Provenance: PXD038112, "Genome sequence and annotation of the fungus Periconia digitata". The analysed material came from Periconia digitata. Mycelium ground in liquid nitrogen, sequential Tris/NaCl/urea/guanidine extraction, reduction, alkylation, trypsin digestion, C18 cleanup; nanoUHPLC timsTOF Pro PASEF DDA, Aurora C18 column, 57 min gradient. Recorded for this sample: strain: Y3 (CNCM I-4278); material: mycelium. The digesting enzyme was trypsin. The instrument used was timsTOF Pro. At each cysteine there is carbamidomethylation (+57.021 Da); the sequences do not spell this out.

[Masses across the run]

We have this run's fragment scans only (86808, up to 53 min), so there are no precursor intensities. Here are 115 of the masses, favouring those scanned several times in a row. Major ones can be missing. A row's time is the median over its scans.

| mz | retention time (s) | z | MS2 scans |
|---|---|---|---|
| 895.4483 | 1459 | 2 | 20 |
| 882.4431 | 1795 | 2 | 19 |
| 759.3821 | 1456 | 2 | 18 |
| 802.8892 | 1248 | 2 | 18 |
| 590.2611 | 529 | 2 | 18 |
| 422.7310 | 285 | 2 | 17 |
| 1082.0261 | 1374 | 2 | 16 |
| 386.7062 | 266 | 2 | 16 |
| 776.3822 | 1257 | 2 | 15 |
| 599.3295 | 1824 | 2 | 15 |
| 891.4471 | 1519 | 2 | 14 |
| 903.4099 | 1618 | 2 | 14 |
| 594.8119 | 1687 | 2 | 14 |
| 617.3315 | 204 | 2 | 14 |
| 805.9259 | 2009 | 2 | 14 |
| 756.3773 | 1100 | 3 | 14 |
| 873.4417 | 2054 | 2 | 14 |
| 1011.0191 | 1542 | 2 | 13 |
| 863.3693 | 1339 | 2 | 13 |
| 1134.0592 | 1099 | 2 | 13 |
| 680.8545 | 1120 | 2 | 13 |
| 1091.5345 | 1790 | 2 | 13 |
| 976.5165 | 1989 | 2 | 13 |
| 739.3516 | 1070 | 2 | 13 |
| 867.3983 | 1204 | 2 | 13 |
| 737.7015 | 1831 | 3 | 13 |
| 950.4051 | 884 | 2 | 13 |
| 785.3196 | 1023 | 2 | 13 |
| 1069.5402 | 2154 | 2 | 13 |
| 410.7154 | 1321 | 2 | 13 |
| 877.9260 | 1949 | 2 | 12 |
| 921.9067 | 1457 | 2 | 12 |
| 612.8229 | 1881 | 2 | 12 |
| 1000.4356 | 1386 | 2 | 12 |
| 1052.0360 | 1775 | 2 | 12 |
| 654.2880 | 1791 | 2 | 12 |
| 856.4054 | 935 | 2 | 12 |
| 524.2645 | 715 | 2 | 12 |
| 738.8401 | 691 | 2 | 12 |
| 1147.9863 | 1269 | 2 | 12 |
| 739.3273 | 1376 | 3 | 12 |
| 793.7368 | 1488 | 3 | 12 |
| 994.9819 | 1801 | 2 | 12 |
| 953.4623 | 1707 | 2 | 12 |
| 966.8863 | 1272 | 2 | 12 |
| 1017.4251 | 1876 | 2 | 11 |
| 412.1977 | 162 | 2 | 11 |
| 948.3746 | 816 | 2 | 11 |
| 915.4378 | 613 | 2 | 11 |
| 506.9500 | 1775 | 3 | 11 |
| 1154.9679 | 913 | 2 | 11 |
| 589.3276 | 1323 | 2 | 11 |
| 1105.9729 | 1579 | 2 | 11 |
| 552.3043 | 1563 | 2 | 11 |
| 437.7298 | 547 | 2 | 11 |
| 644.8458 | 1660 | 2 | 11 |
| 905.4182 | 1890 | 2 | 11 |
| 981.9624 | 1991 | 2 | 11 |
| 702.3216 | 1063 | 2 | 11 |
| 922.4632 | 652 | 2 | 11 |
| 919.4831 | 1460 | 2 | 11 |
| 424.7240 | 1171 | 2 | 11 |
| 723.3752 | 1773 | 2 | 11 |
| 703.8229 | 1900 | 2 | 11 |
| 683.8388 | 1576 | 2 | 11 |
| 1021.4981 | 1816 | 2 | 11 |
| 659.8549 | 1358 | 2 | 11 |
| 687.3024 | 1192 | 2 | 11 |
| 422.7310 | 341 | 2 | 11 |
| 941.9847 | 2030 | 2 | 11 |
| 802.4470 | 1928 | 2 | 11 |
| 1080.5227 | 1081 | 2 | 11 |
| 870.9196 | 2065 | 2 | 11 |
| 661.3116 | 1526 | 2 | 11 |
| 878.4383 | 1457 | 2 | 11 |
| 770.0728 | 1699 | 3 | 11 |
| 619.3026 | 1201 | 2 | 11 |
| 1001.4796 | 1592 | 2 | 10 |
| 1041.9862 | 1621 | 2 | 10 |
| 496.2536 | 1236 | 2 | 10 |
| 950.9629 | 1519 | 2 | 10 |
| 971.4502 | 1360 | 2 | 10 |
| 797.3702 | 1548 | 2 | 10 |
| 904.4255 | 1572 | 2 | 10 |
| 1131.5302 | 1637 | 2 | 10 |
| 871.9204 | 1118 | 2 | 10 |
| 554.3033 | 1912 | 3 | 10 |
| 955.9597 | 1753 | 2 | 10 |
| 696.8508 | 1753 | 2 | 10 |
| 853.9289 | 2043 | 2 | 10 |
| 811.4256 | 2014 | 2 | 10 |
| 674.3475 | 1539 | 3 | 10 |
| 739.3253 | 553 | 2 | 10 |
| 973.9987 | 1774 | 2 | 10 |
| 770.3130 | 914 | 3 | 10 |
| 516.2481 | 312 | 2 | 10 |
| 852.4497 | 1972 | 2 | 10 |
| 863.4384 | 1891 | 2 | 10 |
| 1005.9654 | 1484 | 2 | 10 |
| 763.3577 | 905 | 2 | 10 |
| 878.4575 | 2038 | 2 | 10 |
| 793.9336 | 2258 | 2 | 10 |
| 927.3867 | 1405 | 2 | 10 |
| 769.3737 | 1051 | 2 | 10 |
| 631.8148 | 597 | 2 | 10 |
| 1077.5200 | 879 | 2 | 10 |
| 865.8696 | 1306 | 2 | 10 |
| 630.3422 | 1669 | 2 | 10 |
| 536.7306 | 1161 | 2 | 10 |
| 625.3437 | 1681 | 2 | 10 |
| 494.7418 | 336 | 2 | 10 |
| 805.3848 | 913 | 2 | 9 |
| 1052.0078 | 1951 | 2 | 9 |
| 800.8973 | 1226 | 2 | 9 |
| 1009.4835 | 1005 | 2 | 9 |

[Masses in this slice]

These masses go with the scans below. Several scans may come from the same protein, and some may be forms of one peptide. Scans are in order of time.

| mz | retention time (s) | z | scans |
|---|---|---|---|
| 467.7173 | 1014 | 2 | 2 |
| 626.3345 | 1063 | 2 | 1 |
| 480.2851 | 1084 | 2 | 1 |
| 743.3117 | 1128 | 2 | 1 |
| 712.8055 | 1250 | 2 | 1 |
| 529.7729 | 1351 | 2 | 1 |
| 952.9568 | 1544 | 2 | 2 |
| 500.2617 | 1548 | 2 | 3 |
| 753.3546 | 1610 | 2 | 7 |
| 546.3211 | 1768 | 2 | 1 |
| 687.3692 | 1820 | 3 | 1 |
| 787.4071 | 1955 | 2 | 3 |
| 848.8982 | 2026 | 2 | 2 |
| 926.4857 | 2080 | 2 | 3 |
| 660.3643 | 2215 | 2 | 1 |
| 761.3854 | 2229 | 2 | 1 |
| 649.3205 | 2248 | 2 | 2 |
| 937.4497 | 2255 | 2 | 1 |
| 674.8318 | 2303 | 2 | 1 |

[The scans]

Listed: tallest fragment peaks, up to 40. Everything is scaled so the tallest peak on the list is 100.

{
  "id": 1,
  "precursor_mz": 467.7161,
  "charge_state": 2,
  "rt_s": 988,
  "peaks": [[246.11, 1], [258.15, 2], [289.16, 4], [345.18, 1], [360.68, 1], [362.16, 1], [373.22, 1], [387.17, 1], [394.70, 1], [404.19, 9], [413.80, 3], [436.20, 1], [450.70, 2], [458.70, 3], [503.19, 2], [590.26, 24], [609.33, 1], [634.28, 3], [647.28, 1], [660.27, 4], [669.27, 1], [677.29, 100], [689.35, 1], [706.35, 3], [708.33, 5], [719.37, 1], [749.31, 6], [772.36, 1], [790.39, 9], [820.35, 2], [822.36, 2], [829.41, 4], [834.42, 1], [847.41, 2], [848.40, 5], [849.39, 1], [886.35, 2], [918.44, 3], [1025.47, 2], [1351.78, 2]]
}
Fragment assignments:
ion	m/z
y2 +NR	289.16
y3 +D	404.19
y4 +W	590.26
y5 +S	677.29
y6 +L	790.39
y7 +G	847.41
b3 +SGL	258.15
b4 +S	345.18
y3-NH3	387.17
y5-NH3	660.27
y6-H2O	772.36
int(SWDN)	503.19
Match: SGLSWDNR [high]
Protein: Poly [ADP-ribose] polymerase (PDIGIT_LOCUS2856, A0A9W4U4P9)

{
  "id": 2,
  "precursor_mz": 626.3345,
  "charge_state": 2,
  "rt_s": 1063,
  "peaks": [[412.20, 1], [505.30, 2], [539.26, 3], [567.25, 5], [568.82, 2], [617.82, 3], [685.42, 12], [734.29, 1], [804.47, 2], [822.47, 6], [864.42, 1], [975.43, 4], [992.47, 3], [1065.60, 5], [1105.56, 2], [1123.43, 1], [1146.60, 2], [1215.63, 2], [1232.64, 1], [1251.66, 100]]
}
Fragment assignments:
ion	m/z
y7	685.42
y8 +H	822.47
y11 +GSV	1065.60
y12++ +A	568.82
b6	567.25
b9 +PSL	864.42
b11 +AG	992.47
b12 +I	1105.56
y8-H2O	804.47
a6	539.26
precursor-NH3++	617.82
Match: DAGSVHPSLAGIK [high]
Protein: Poly [ADP-ribose] polymerase (PDIGIT_LOCUS2856, A0A9W4U4P9)

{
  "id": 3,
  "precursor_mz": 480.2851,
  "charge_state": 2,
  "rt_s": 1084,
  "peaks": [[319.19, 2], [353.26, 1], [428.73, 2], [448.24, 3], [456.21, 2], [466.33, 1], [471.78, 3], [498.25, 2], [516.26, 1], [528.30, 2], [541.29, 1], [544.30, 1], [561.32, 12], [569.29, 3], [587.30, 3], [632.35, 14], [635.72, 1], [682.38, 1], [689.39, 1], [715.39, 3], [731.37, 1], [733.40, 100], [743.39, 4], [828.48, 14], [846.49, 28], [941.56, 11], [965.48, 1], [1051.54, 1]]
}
Fragment assignments:
ion	m/z
y3 +TAK	319.19
y4 +E	448.24
y5 +I	561.32
y6 +A	632.35
y7 +T	733.40
y8 +L	846.49
y5-NH3	544.30
y7-H2O	715.39
y8-H2O	828.48
precursor-NH3++	471.78
Match: ILTAIETAK [high]
Protein: Vesicular-fusion protein SEC18 (PDIGIT_LOCUS8589, A0A9W4UG11)

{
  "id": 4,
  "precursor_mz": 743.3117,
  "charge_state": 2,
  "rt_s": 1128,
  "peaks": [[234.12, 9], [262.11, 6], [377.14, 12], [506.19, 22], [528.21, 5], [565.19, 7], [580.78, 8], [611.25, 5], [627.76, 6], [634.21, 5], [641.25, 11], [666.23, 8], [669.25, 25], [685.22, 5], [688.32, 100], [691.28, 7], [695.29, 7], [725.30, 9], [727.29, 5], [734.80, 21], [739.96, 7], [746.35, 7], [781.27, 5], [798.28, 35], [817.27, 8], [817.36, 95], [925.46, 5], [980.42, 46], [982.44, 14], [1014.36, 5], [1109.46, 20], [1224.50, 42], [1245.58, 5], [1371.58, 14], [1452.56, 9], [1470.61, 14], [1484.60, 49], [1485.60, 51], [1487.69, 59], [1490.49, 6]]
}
Fragment assignments:
ion	m/z
y6	688.32
y7 +E	817.36
y8 +Y	980.42
y9 +E	1109.46
y10 +D	1224.50
y11 +F	1371.58
b2 +NF	262.11
b3 +D	377.14
b4 +E	506.19
b5 +Y	669.25
b6 +E	798.28
b6-NH3	781.27
a2	234.12
a5	641.25
precursor-NH3++	734.80
precursor	1485.60
Match: NFDEYEPESAER [high]
Protein: cAMP-dependent protein kinase (PDIGIT_LOCUS14348, A0A9W4USA2)

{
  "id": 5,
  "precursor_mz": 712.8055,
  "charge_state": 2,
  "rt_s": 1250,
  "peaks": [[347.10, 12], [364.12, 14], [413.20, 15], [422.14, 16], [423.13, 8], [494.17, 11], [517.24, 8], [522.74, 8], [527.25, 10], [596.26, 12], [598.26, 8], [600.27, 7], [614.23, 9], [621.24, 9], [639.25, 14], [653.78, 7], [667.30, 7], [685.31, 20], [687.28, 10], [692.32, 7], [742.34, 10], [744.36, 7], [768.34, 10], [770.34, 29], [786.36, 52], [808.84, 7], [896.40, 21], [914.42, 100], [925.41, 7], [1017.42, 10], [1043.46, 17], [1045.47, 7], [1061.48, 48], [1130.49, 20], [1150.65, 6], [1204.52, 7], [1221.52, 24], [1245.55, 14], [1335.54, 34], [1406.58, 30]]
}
Fragment assignments:
ion	m/z
y3 +CNA	364.12
y5 +QF	639.25
b4	413.20
b5 +N	527.25
b7 +SA	685.31
b8 +T	786.36
b9 +Q	914.42
b10 +F	1061.48
b11 +C	1221.52
b12 +N	1335.54
y3-NH3	347.10
y4-NH3	494.17
b6-H2O	596.26
b7-H2O	667.30
b8-H2O	768.34
b9-H2O	896.40
b10-H2O	1043.46
int(FCN)	422.14
Match: SPVENSATQFCNA [high]
Protein: GPI anchored serine-threonine rich protein (PDIGIT_LOCUS11840, A0A9W4XXY7)

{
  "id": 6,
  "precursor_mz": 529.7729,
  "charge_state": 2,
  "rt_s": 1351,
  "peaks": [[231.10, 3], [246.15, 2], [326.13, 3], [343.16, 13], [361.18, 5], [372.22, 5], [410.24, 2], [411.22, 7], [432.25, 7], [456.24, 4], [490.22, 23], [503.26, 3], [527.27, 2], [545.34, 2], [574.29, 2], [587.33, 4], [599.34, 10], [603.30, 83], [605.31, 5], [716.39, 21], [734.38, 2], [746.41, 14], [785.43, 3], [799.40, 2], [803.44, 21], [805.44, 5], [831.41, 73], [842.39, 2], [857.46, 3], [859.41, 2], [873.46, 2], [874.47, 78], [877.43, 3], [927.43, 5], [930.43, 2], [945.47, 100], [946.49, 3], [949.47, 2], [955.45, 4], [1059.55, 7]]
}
Fragment assignments:
ion	m/z
y2 +AR	246.15
y3 +D	361.18
y4 +E	490.22
y5 +L	603.30
y6 +I	716.39
y7 +D	831.41
b3 +IND	343.16
b4 +I	456.24
b3-NH3	326.13
Match: INDILEDAR [high]
Protein: Vesicular-fusion protein SEC18 (PDIGIT_LOCUS8589, A0A9W4UG11)

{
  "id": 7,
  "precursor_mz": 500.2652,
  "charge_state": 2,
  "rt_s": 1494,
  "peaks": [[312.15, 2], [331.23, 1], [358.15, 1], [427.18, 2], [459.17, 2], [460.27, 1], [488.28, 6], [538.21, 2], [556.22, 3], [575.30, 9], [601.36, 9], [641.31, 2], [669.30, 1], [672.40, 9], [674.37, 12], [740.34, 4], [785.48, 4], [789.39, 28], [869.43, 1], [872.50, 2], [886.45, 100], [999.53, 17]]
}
Fragment assignments:
ion	m/z
y3 +LAK	331.23
y4 +E	460.27
y5 +D	575.30
y6 +V	674.37
y7 +D	789.39
y8 +P	886.45
b6	669.30
y8-NH3	869.43
a6	641.31
precursor	999.53
int(PDV)	312.15
int(DEL)	358.15
int(PDVD)	427.18
int(DVDE)	459.17
int(PDVDE)	556.22
Match: IPDVDELAK [high]
Protein: DUF292-domain-containing protein (PDIGIT_LOCUS8198, A0A9W4XRR2)

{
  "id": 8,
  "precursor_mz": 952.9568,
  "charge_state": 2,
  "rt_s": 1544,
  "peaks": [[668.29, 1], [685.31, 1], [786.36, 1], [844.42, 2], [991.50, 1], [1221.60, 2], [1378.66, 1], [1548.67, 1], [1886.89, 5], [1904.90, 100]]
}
Relative to scan 5, the neutral mass is about 480.30 Da heavier. Shared peaks include that scan's b7 and b8. Shifted by that mass: that scan's y3 to 844.42 (y8 here).
Fragment assignments:
ion	m/z
y8	844.42
y9 +F	991.50
y13	1378.66
b7	685.31
b8 +T	786.36
b15	1548.67
b7-NH3	668.29
precursor	1904.90
Match: SPVENSATQFCNAAAPLK [fairly high]
Protein: GPI anchored serine-threonine rich protein (PDIGIT_LOCUS11840, A0A9W4XXY7)

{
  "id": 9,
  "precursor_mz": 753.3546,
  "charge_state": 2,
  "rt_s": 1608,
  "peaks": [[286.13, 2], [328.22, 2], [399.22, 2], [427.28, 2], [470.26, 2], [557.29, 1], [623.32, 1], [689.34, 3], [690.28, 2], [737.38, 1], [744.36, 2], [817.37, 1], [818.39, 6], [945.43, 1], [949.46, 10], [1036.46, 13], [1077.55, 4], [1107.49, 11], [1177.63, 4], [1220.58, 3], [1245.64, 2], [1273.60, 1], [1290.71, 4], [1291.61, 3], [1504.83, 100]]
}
Fragment assignments:
ion	m/z
y7	689.34
y8 +E	818.39
y10 +SM	1036.46
y11 +A	1107.49
y12 +L	1220.58
y13 +A	1291.61
b4	399.22
b5 +A	470.26
b6 +S	557.29
b8 +ME	817.37
y13-H2O	1273.60
Match: DVALASMEGEGVAEK [high]
Protein: DUF292-domain-containing protein (PDIGIT_LOCUS8198, A0A9W4XRR2)

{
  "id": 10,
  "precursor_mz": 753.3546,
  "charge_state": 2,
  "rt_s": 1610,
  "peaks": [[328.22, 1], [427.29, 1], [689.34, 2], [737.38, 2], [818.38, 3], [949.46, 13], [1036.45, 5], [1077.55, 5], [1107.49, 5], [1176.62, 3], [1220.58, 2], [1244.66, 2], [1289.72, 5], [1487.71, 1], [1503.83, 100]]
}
Same precursor as scan 9 and at about the same time. Shared peaks include that scan's y7, y8, y10, y11 and y12.
Fragment assignments:
ion	m/z
y7	689.34
y8 +E	818.38
y10 +SM	1036.45
y11 +A	1107.49
y12 +L	1220.58
Match: DVALASMEGEGVAEK [fairly high]
Protein: DUF292-domain-containing protein (PDIGIT_LOCUS8198, A0A9W4XRR2)

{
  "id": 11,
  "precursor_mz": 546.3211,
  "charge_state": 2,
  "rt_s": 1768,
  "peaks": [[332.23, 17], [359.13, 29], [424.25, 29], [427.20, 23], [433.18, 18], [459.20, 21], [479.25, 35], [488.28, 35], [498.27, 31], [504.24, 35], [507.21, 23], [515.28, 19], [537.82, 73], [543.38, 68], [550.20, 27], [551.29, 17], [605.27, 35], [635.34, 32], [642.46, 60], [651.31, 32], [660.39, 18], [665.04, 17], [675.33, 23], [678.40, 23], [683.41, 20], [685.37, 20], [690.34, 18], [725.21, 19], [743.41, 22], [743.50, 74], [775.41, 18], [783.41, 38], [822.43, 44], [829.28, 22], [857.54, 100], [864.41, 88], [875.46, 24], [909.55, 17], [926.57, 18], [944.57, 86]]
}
Fragment assignments:
ion	m/z
y5	543.38
y7 +TV	743.50
y8 +N	857.54
y9 +S	944.57
y9-H2O	926.57
b7-H2O	743.41
Match: FSNTVLVALK [high]
Protein: Vesicular-fusion protein SEC18 (PDIGIT_LOCUS8589, A0A9W4UG11)

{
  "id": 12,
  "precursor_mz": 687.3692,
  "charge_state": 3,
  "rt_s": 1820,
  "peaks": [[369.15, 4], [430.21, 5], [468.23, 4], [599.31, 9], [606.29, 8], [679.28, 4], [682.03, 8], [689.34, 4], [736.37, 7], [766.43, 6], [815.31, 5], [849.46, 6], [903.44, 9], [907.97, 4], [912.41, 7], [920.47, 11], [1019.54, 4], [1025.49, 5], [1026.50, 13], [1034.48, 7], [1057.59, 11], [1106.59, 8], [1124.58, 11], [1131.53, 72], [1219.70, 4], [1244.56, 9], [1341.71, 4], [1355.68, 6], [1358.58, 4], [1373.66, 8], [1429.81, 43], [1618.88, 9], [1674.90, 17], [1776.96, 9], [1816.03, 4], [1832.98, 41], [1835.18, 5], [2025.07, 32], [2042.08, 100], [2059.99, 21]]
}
Fragment assignments:
ion	m/z
y7	599.31
y8 +H	736.37
y9 +L	849.46
y12 +SVA	1106.59
y13 +L	1219.70
y15 +PL	1429.81
y18 +GST	1674.90
y20 +GT	1832.98
b20-NH3++	920.47
Match: QVGTGSTPLLSVALHGPPGSGK [fairly high]
Protein: Vesicular-fusion protein SEC18 (PDIGIT_LOCUS8589, A0A9W4UG11)

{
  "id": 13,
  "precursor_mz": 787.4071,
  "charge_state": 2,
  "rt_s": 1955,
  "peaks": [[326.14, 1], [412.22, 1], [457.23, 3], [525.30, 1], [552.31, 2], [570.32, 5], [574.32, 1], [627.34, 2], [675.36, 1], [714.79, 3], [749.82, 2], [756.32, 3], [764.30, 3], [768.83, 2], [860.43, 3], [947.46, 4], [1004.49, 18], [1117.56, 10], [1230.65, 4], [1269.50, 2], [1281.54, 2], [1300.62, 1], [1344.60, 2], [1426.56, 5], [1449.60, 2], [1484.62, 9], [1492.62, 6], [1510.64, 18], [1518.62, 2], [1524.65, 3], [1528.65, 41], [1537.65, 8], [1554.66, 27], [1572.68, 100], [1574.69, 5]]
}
Fragment assignments:
ion	m/z
y8	860.43
y9 +S	947.46
y10 +G	1004.49
y11 +L	1117.56
y12 +L	1230.65
b5	457.23
b6 +L	570.32
b7 +G	627.34
b4-H2O	326.14
b6-H2O	552.31
Match: GQSALLGSGDLEDALK [fairly high]
Protein: Poly [ADP-ribose] polymerase (PDIGIT_LOCUS2856, A0A9W4U4P9)

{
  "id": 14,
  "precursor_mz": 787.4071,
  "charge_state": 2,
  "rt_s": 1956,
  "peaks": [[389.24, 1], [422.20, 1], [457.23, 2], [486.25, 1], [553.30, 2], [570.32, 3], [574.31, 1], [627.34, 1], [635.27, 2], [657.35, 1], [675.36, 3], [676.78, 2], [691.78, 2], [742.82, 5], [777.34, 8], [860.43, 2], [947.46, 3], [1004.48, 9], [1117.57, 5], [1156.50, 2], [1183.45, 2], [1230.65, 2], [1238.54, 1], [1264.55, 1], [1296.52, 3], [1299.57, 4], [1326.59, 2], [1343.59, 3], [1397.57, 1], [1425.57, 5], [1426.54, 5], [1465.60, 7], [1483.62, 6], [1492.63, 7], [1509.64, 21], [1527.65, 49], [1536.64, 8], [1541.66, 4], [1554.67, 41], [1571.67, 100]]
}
Same precursor as scan 13 and at about the same time. Shared peaks include that scan's b5, b6, b7, y8, y9, y10, y11 and y12.
Fragment assignments:
ion	m/z
y8	860.43
y9 +S	947.46
y10 +G	1004.48
y11 +L	1117.57
y12 +L	1230.65
b5	457.23
b6 +L	570.32
b7 +G	627.34
Match: GQSALLGSGDLEDALK [fairly high]
Protein: Poly [ADP-ribose] polymerase (PDIGIT_LOCUS2856, A0A9W4U4P9)

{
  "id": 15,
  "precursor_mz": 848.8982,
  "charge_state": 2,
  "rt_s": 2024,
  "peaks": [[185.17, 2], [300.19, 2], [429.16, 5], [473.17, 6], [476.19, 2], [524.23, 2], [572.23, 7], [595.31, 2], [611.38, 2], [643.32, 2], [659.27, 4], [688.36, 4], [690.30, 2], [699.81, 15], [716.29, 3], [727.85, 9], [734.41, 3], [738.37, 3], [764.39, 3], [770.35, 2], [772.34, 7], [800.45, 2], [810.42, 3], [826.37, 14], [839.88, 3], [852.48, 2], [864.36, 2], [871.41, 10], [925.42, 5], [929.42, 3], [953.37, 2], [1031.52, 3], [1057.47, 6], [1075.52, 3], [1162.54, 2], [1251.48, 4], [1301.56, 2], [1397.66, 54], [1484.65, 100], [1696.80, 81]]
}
Fragment assignments:
ion	m/z
y7	826.37
y8 +V	925.42
y13	1484.65
b3 +LVS	300.19
b7	772.34
b8 +V	871.41
b10 +GF	1075.52
b11 +S	1162.54
y12-H2O++	690.30
b10-H2O	1057.47
precursor-H2O++	839.88
int(SPED)	429.16
int(PEDMV)	572.23
Match: LVSPEDMVGFSEMQK [fairly high]
Protein: Vesicular-fusion protein SEC18 (PDIGIT_LOCUS8589, A0A9W4UG11)

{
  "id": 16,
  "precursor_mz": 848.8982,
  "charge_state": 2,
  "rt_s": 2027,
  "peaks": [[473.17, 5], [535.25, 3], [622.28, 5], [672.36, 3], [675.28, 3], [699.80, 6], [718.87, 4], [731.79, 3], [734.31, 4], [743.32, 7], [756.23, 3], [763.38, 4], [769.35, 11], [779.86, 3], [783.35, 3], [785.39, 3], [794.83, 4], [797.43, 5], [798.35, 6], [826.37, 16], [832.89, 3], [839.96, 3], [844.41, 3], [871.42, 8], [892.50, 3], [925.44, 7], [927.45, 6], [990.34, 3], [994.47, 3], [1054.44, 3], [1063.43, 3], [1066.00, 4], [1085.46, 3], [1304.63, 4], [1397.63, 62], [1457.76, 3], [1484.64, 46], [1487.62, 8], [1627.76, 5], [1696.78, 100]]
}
Same precursor as scan 15 and at about the same time. Shared peaks include that scan's b8, y7 and y13.
Fragment assignments:
ion	m/z
y4	535.25
y5 +S	622.28
y6 +F	769.35
y7 +G	826.37
y8 +V	925.44
y12	1397.63
y13 +S	1484.64
b8	871.42
y13-NH3++	734.31
y14-H2O++	783.35
precursor	1696.78
int(PEDM)	473.17
Match: LVSPEDMVGFSEMQK [high]
Protein: Vesicular-fusion protein SEC18 (PDIGIT_LOCUS8589, A0A9W4UG11)

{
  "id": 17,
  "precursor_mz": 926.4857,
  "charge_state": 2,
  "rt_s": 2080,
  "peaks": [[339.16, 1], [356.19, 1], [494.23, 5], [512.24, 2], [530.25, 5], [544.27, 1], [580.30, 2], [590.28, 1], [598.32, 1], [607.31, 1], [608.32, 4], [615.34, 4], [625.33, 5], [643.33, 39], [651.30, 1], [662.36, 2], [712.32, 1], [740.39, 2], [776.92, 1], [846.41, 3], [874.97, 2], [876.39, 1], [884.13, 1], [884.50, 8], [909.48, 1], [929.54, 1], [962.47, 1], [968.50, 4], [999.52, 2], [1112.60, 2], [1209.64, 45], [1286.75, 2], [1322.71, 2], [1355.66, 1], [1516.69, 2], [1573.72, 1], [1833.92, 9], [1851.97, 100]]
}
Fragment assignments:
ion	m/z
y9	999.52
y10 +L	1112.60
y11 +P	1209.64
y12 +I	1322.71
b6	530.25
b7 +I	643.33
b8 +P	740.39
b10 +LD	968.50
b6-H2O	512.24
b7-H2O	625.33
a7	615.34
precursor	1851.97
Match: GGVSTQIPLDPALEEAVR [fairly high]
Protein: DUF292-domain-containing protein (PDIGIT_LOCUS8198, A0A9W4XRR2)

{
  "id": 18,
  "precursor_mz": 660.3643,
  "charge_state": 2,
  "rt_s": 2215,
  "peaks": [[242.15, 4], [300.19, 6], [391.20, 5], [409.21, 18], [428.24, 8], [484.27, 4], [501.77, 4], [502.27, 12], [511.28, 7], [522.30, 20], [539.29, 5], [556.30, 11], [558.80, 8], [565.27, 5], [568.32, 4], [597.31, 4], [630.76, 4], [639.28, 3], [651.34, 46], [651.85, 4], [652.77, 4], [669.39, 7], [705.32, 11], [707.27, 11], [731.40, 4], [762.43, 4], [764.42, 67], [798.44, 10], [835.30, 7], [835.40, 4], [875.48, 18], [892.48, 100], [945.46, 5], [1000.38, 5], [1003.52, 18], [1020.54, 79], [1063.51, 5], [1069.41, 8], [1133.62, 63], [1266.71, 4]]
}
Fragment assignments:
ion	m/z
y3 +FSR	409.21
y4 +L	522.30
y5 +E	651.34
y6 +L	764.42
y7 +Q	892.48
y8 +Q	1020.54
y9 +L	1133.62
b3 +SVL	300.19
b4 +Q	428.24
b5 +Q	556.30
b6 +L	669.39
b7 +E	798.44
y3-H2O	391.20
y8-NH3	1003.52
y8-H2O++	501.77
y8-NH3++	502.27
y9-NH3++	558.80
b5-NH3	539.29
precursor-NH3++	651.85
int(LQ)	242.15
Match: SVLQQLELFSR [high]
Protein: Vesicular-fusion protein SEC18 (PDIGIT_LOCUS8589, A0A9W4UG11)

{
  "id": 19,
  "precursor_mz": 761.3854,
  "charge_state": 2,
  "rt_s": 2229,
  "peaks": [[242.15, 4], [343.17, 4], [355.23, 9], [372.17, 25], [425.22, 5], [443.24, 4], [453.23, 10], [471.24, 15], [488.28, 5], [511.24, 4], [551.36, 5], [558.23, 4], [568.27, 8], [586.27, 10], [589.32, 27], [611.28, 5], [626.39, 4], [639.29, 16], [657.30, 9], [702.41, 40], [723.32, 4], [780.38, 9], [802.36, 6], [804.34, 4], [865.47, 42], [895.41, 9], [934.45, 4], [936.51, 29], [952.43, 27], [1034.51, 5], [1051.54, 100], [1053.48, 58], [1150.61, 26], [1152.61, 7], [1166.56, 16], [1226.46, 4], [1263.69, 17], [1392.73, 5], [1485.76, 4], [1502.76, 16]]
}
Fragment assignments:
ion	m/z
y4	488.28
y5 +T	589.32
y6 +L	702.41
y7 +Y	865.47
y8 +A	936.51
y9 +D	1051.54
y10 +V	1150.61
y11 +L	1263.69
y12 +E	1392.73
b3 +EEL	372.17
b4 +V	471.24
b5 +D	586.27
b6 +A	657.30
b9 +YLT	1034.51
b4-H2O	453.23
b6-H2O	639.29
b7-H2O	802.36
a4	443.24
Match: EELVDAYLTEIAR [high]
Protein: DUF292-domain-containing protein (PDIGIT_LOCUS8198, A0A9W4XRR2)

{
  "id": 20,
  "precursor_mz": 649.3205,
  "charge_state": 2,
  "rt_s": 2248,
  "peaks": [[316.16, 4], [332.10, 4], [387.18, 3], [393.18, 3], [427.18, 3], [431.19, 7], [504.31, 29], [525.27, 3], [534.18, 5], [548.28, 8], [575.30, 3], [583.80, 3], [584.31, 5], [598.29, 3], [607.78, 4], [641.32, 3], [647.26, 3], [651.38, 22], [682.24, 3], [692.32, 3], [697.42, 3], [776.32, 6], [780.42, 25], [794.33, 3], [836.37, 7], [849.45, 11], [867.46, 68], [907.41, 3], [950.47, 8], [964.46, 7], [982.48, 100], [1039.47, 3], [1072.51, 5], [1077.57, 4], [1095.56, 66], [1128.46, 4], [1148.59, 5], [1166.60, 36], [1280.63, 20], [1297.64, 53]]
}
Fragment assignments:
ion	m/z
y4	504.31
y5 +F	651.38
y6 +E	780.42
y7 +S	867.46
y8 +D	982.48
y9 +L	1095.56
y9++	548.28
y10 +A	1166.60
y10++	583.80
b3 +MAL	316.16
b4 +D	431.19
b6 +SE	647.26
b7 +F	794.33
y7-H2O	849.45
y8-H2O	964.46
y10-H2O	1148.59
y10-NH3++	575.30
b7-H2O	776.32
precursor	1297.64
Match: MALDSEFPFIK [high]
Protein: Vesicular-fusion protein SEC18 (PDIGIT_LOCUS8589, A0A9W4UG11)

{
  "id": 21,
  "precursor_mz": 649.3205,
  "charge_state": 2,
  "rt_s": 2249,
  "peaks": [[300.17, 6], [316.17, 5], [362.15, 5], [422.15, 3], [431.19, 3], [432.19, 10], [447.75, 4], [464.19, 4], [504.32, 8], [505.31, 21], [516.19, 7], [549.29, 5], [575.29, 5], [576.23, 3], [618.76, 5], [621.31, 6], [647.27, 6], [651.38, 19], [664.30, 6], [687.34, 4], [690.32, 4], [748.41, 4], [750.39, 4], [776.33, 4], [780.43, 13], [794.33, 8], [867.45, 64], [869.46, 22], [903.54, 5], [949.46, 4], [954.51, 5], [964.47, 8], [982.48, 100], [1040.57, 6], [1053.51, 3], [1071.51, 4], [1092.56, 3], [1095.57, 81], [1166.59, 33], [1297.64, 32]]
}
Same precursor as scan 20 and at about the same time. Shared peaks include scan 20's b4, b6, b7, y4, y7, y8, y9 and y10.
Fragment assignments:
ion	m/z
y4	504.32
y7 +SEF	867.45
y8 +D	982.48
y9 +L	1095.57
y10 +A	1166.59
b4	431.19
b6 +SE	647.27
b7 +F	794.33
y8-H2O	964.47
y10-NH3++	575.29
b7-H2O	776.33
precursor	1297.64
Match: MALDSEFPFIK [high]
Protein: Vesicular-fusion protein SEC18 (PDIGIT_LOCUS8589, A0A9W4UG11)

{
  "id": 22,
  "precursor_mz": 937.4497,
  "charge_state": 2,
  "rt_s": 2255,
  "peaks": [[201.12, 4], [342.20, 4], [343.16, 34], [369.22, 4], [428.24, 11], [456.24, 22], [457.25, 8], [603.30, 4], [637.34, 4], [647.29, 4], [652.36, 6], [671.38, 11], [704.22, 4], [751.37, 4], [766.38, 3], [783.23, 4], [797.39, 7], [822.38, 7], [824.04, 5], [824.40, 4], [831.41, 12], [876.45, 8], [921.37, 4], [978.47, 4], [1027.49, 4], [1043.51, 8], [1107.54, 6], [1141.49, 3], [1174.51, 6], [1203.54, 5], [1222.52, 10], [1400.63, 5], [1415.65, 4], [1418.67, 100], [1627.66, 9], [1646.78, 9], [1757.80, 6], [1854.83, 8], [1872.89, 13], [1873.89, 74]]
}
Fragment assignments:
ion	m/z
y6	671.38
y7 +C	831.41
y8 +F	978.47
y9 +E	1107.54
y12 +PVD	1418.67
y13++ +I	766.38
b3 +DIN	343.16
b4 +I	456.24
b6 +PV	652.36
b9 +DEF	1043.51
b10 +C	1203.54
Match: DINIPVDEFCPLQASR [fairly high]
Protein: Poly [ADP-ribose] polymerase (PDIGIT_LOCUS2856, A0A9W4U4P9)

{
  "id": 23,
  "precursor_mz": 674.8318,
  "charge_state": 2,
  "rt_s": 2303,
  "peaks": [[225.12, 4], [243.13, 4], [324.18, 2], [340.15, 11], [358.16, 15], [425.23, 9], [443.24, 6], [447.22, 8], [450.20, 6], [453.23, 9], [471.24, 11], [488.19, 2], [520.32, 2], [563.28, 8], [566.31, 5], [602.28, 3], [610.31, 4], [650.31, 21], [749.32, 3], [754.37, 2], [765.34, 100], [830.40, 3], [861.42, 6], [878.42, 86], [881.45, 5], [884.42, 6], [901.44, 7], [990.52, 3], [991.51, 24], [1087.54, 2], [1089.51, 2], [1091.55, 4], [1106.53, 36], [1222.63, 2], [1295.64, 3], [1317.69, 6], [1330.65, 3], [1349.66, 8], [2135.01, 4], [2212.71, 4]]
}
Fragment assignments:
ion	m/z
y4	450.20
y5 +L	563.28
y6 +S	650.31
y7 +D	765.34
y8 +L	878.42
y9 +L	991.51
y10 +D	1106.53
y11++ +L	610.31
b2 +EL	243.13
b3 +D	358.16
b4 +L	471.24
y10-NH3	1089.51
b2-H2O	225.12
b3-H2O	340.15
b4-H2O	453.23
b5-H2O	566.31
b8-H2O	881.45
a4	443.24
Match: ELDLLDSLGDMK [high]
Protein: Poly [ADP-ribose] polymerase (PDIGIT_LOCUS2856, A0A9W4U4P9)

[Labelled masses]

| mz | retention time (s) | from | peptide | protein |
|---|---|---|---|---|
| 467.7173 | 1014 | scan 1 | SGLSWDNR | Poly [ADP-ribose] polymerase (A0A9W4U4P9) |
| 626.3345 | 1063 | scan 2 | DAGSVHPSLAGIK | Poly [ADP-ribose] polymerase (A0A9W4U4P9) |
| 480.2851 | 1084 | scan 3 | ILTAIETAK | Vesicular-fusion protein SEC18 (A0A9W4UG11) |
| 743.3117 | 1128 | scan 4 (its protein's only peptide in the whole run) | NFDEYEPESAER | cAMP-dependent protein kinase (A0A9W4USA2) (rests on one peptide) |
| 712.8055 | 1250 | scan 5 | SPVENSATQFCNA | GPI anchored serine-threonine rich protein (A0A9W4XXY7) |
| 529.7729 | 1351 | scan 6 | INDILEDAR | Vesicular-fusion protein SEC18 (A0A9W4UG11) |
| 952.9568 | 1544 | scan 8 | SPVENSATQFCNAAAPLK | GPI anchored serine-threonine rich protein (A0A9W4XXY7) |
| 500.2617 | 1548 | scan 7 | IPDVDELAK | DUF292-domain-containing protein (A0A9W4XRR2) |
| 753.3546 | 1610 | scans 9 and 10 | DVALASMEGEGVAEK | DUF292-domain-containing protein (A0A9W4XRR2) |
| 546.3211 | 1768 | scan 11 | FSNTVLVALK | Vesicular-fusion protein SEC18 (A0A9W4UG11) |
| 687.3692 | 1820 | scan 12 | QVGTGSTPLLSVALHGPPGSGK | Vesicular-fusion protein SEC18 (A0A9W4UG11) |
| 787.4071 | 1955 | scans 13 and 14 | GQSALLGSGDLEDALK | Poly [ADP-ribose] polymerase (A0A9W4U4P9) |
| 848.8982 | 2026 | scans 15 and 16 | LVSPEDMVGFSEMQK | Vesicular-fusion protein SEC18 (A0A9W4UG11) |
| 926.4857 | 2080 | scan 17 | GGVSTQIPLDPALEEAVR | DUF292-domain-containing protein (A0A9W4XRR2) |
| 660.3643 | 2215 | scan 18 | SVLQQLELFSR | Vesicular-fusion protein SEC18 (A0A9W4UG11) |
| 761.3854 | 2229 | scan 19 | EELVDAYLTEIAR | DUF292-domain-containing protein (A0A9W4XRR2) |
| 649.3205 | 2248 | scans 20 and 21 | MALDSEFPFIK | Vesicular-fusion protein SEC18 (A0A9W4UG11) |
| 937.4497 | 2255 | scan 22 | DINIPVDEFCPLQASR | Poly [ADP-ribose] polymerase (A0A9W4U4P9) |
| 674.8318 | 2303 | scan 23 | ELDLLDSLGDMK | Poly [ADP-ribose] polymerase (A0A9W4U4P9) |

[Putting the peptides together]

- Scans 1, 2, 13, 14, 22 and 23: 5 peptides of Poly [ADP-ribose] polymerase (PDIGIT_LOCUS2856, A0A9W4U4P9). These scans cover residues 161-176, 229-244, 254-261, 406-417 and 614-626 of its 667 residues.
- Scans 3, 6, 11, 12, 15, 16, 18, 20 and 21: 7 peptides of Vesicular-fusion protein SEC18 (PDIGIT_LOCUS8589, A0A9W4UG11). These scans cover residues 586-594, 599-620, 627-652, 689-698, 721-731 and 785-793 of its 814 residues.
- Scans 5 and 8: 2 peptides of GPI anchored serine-threonine rich protein (PDIGIT_LOCUS11840, A0A9W4XXY7). These scans cover residues 141-158 of its 222 residues.
- Scans 7, 9, 10, 17 and 19: 4 peptides of DUF292-domain-containing protein (PDIGIT_LOCUS8198, A0A9W4XRR2). These scans cover residues 94-111, 139-153, 165-177 and 292-300 of its 307 residues.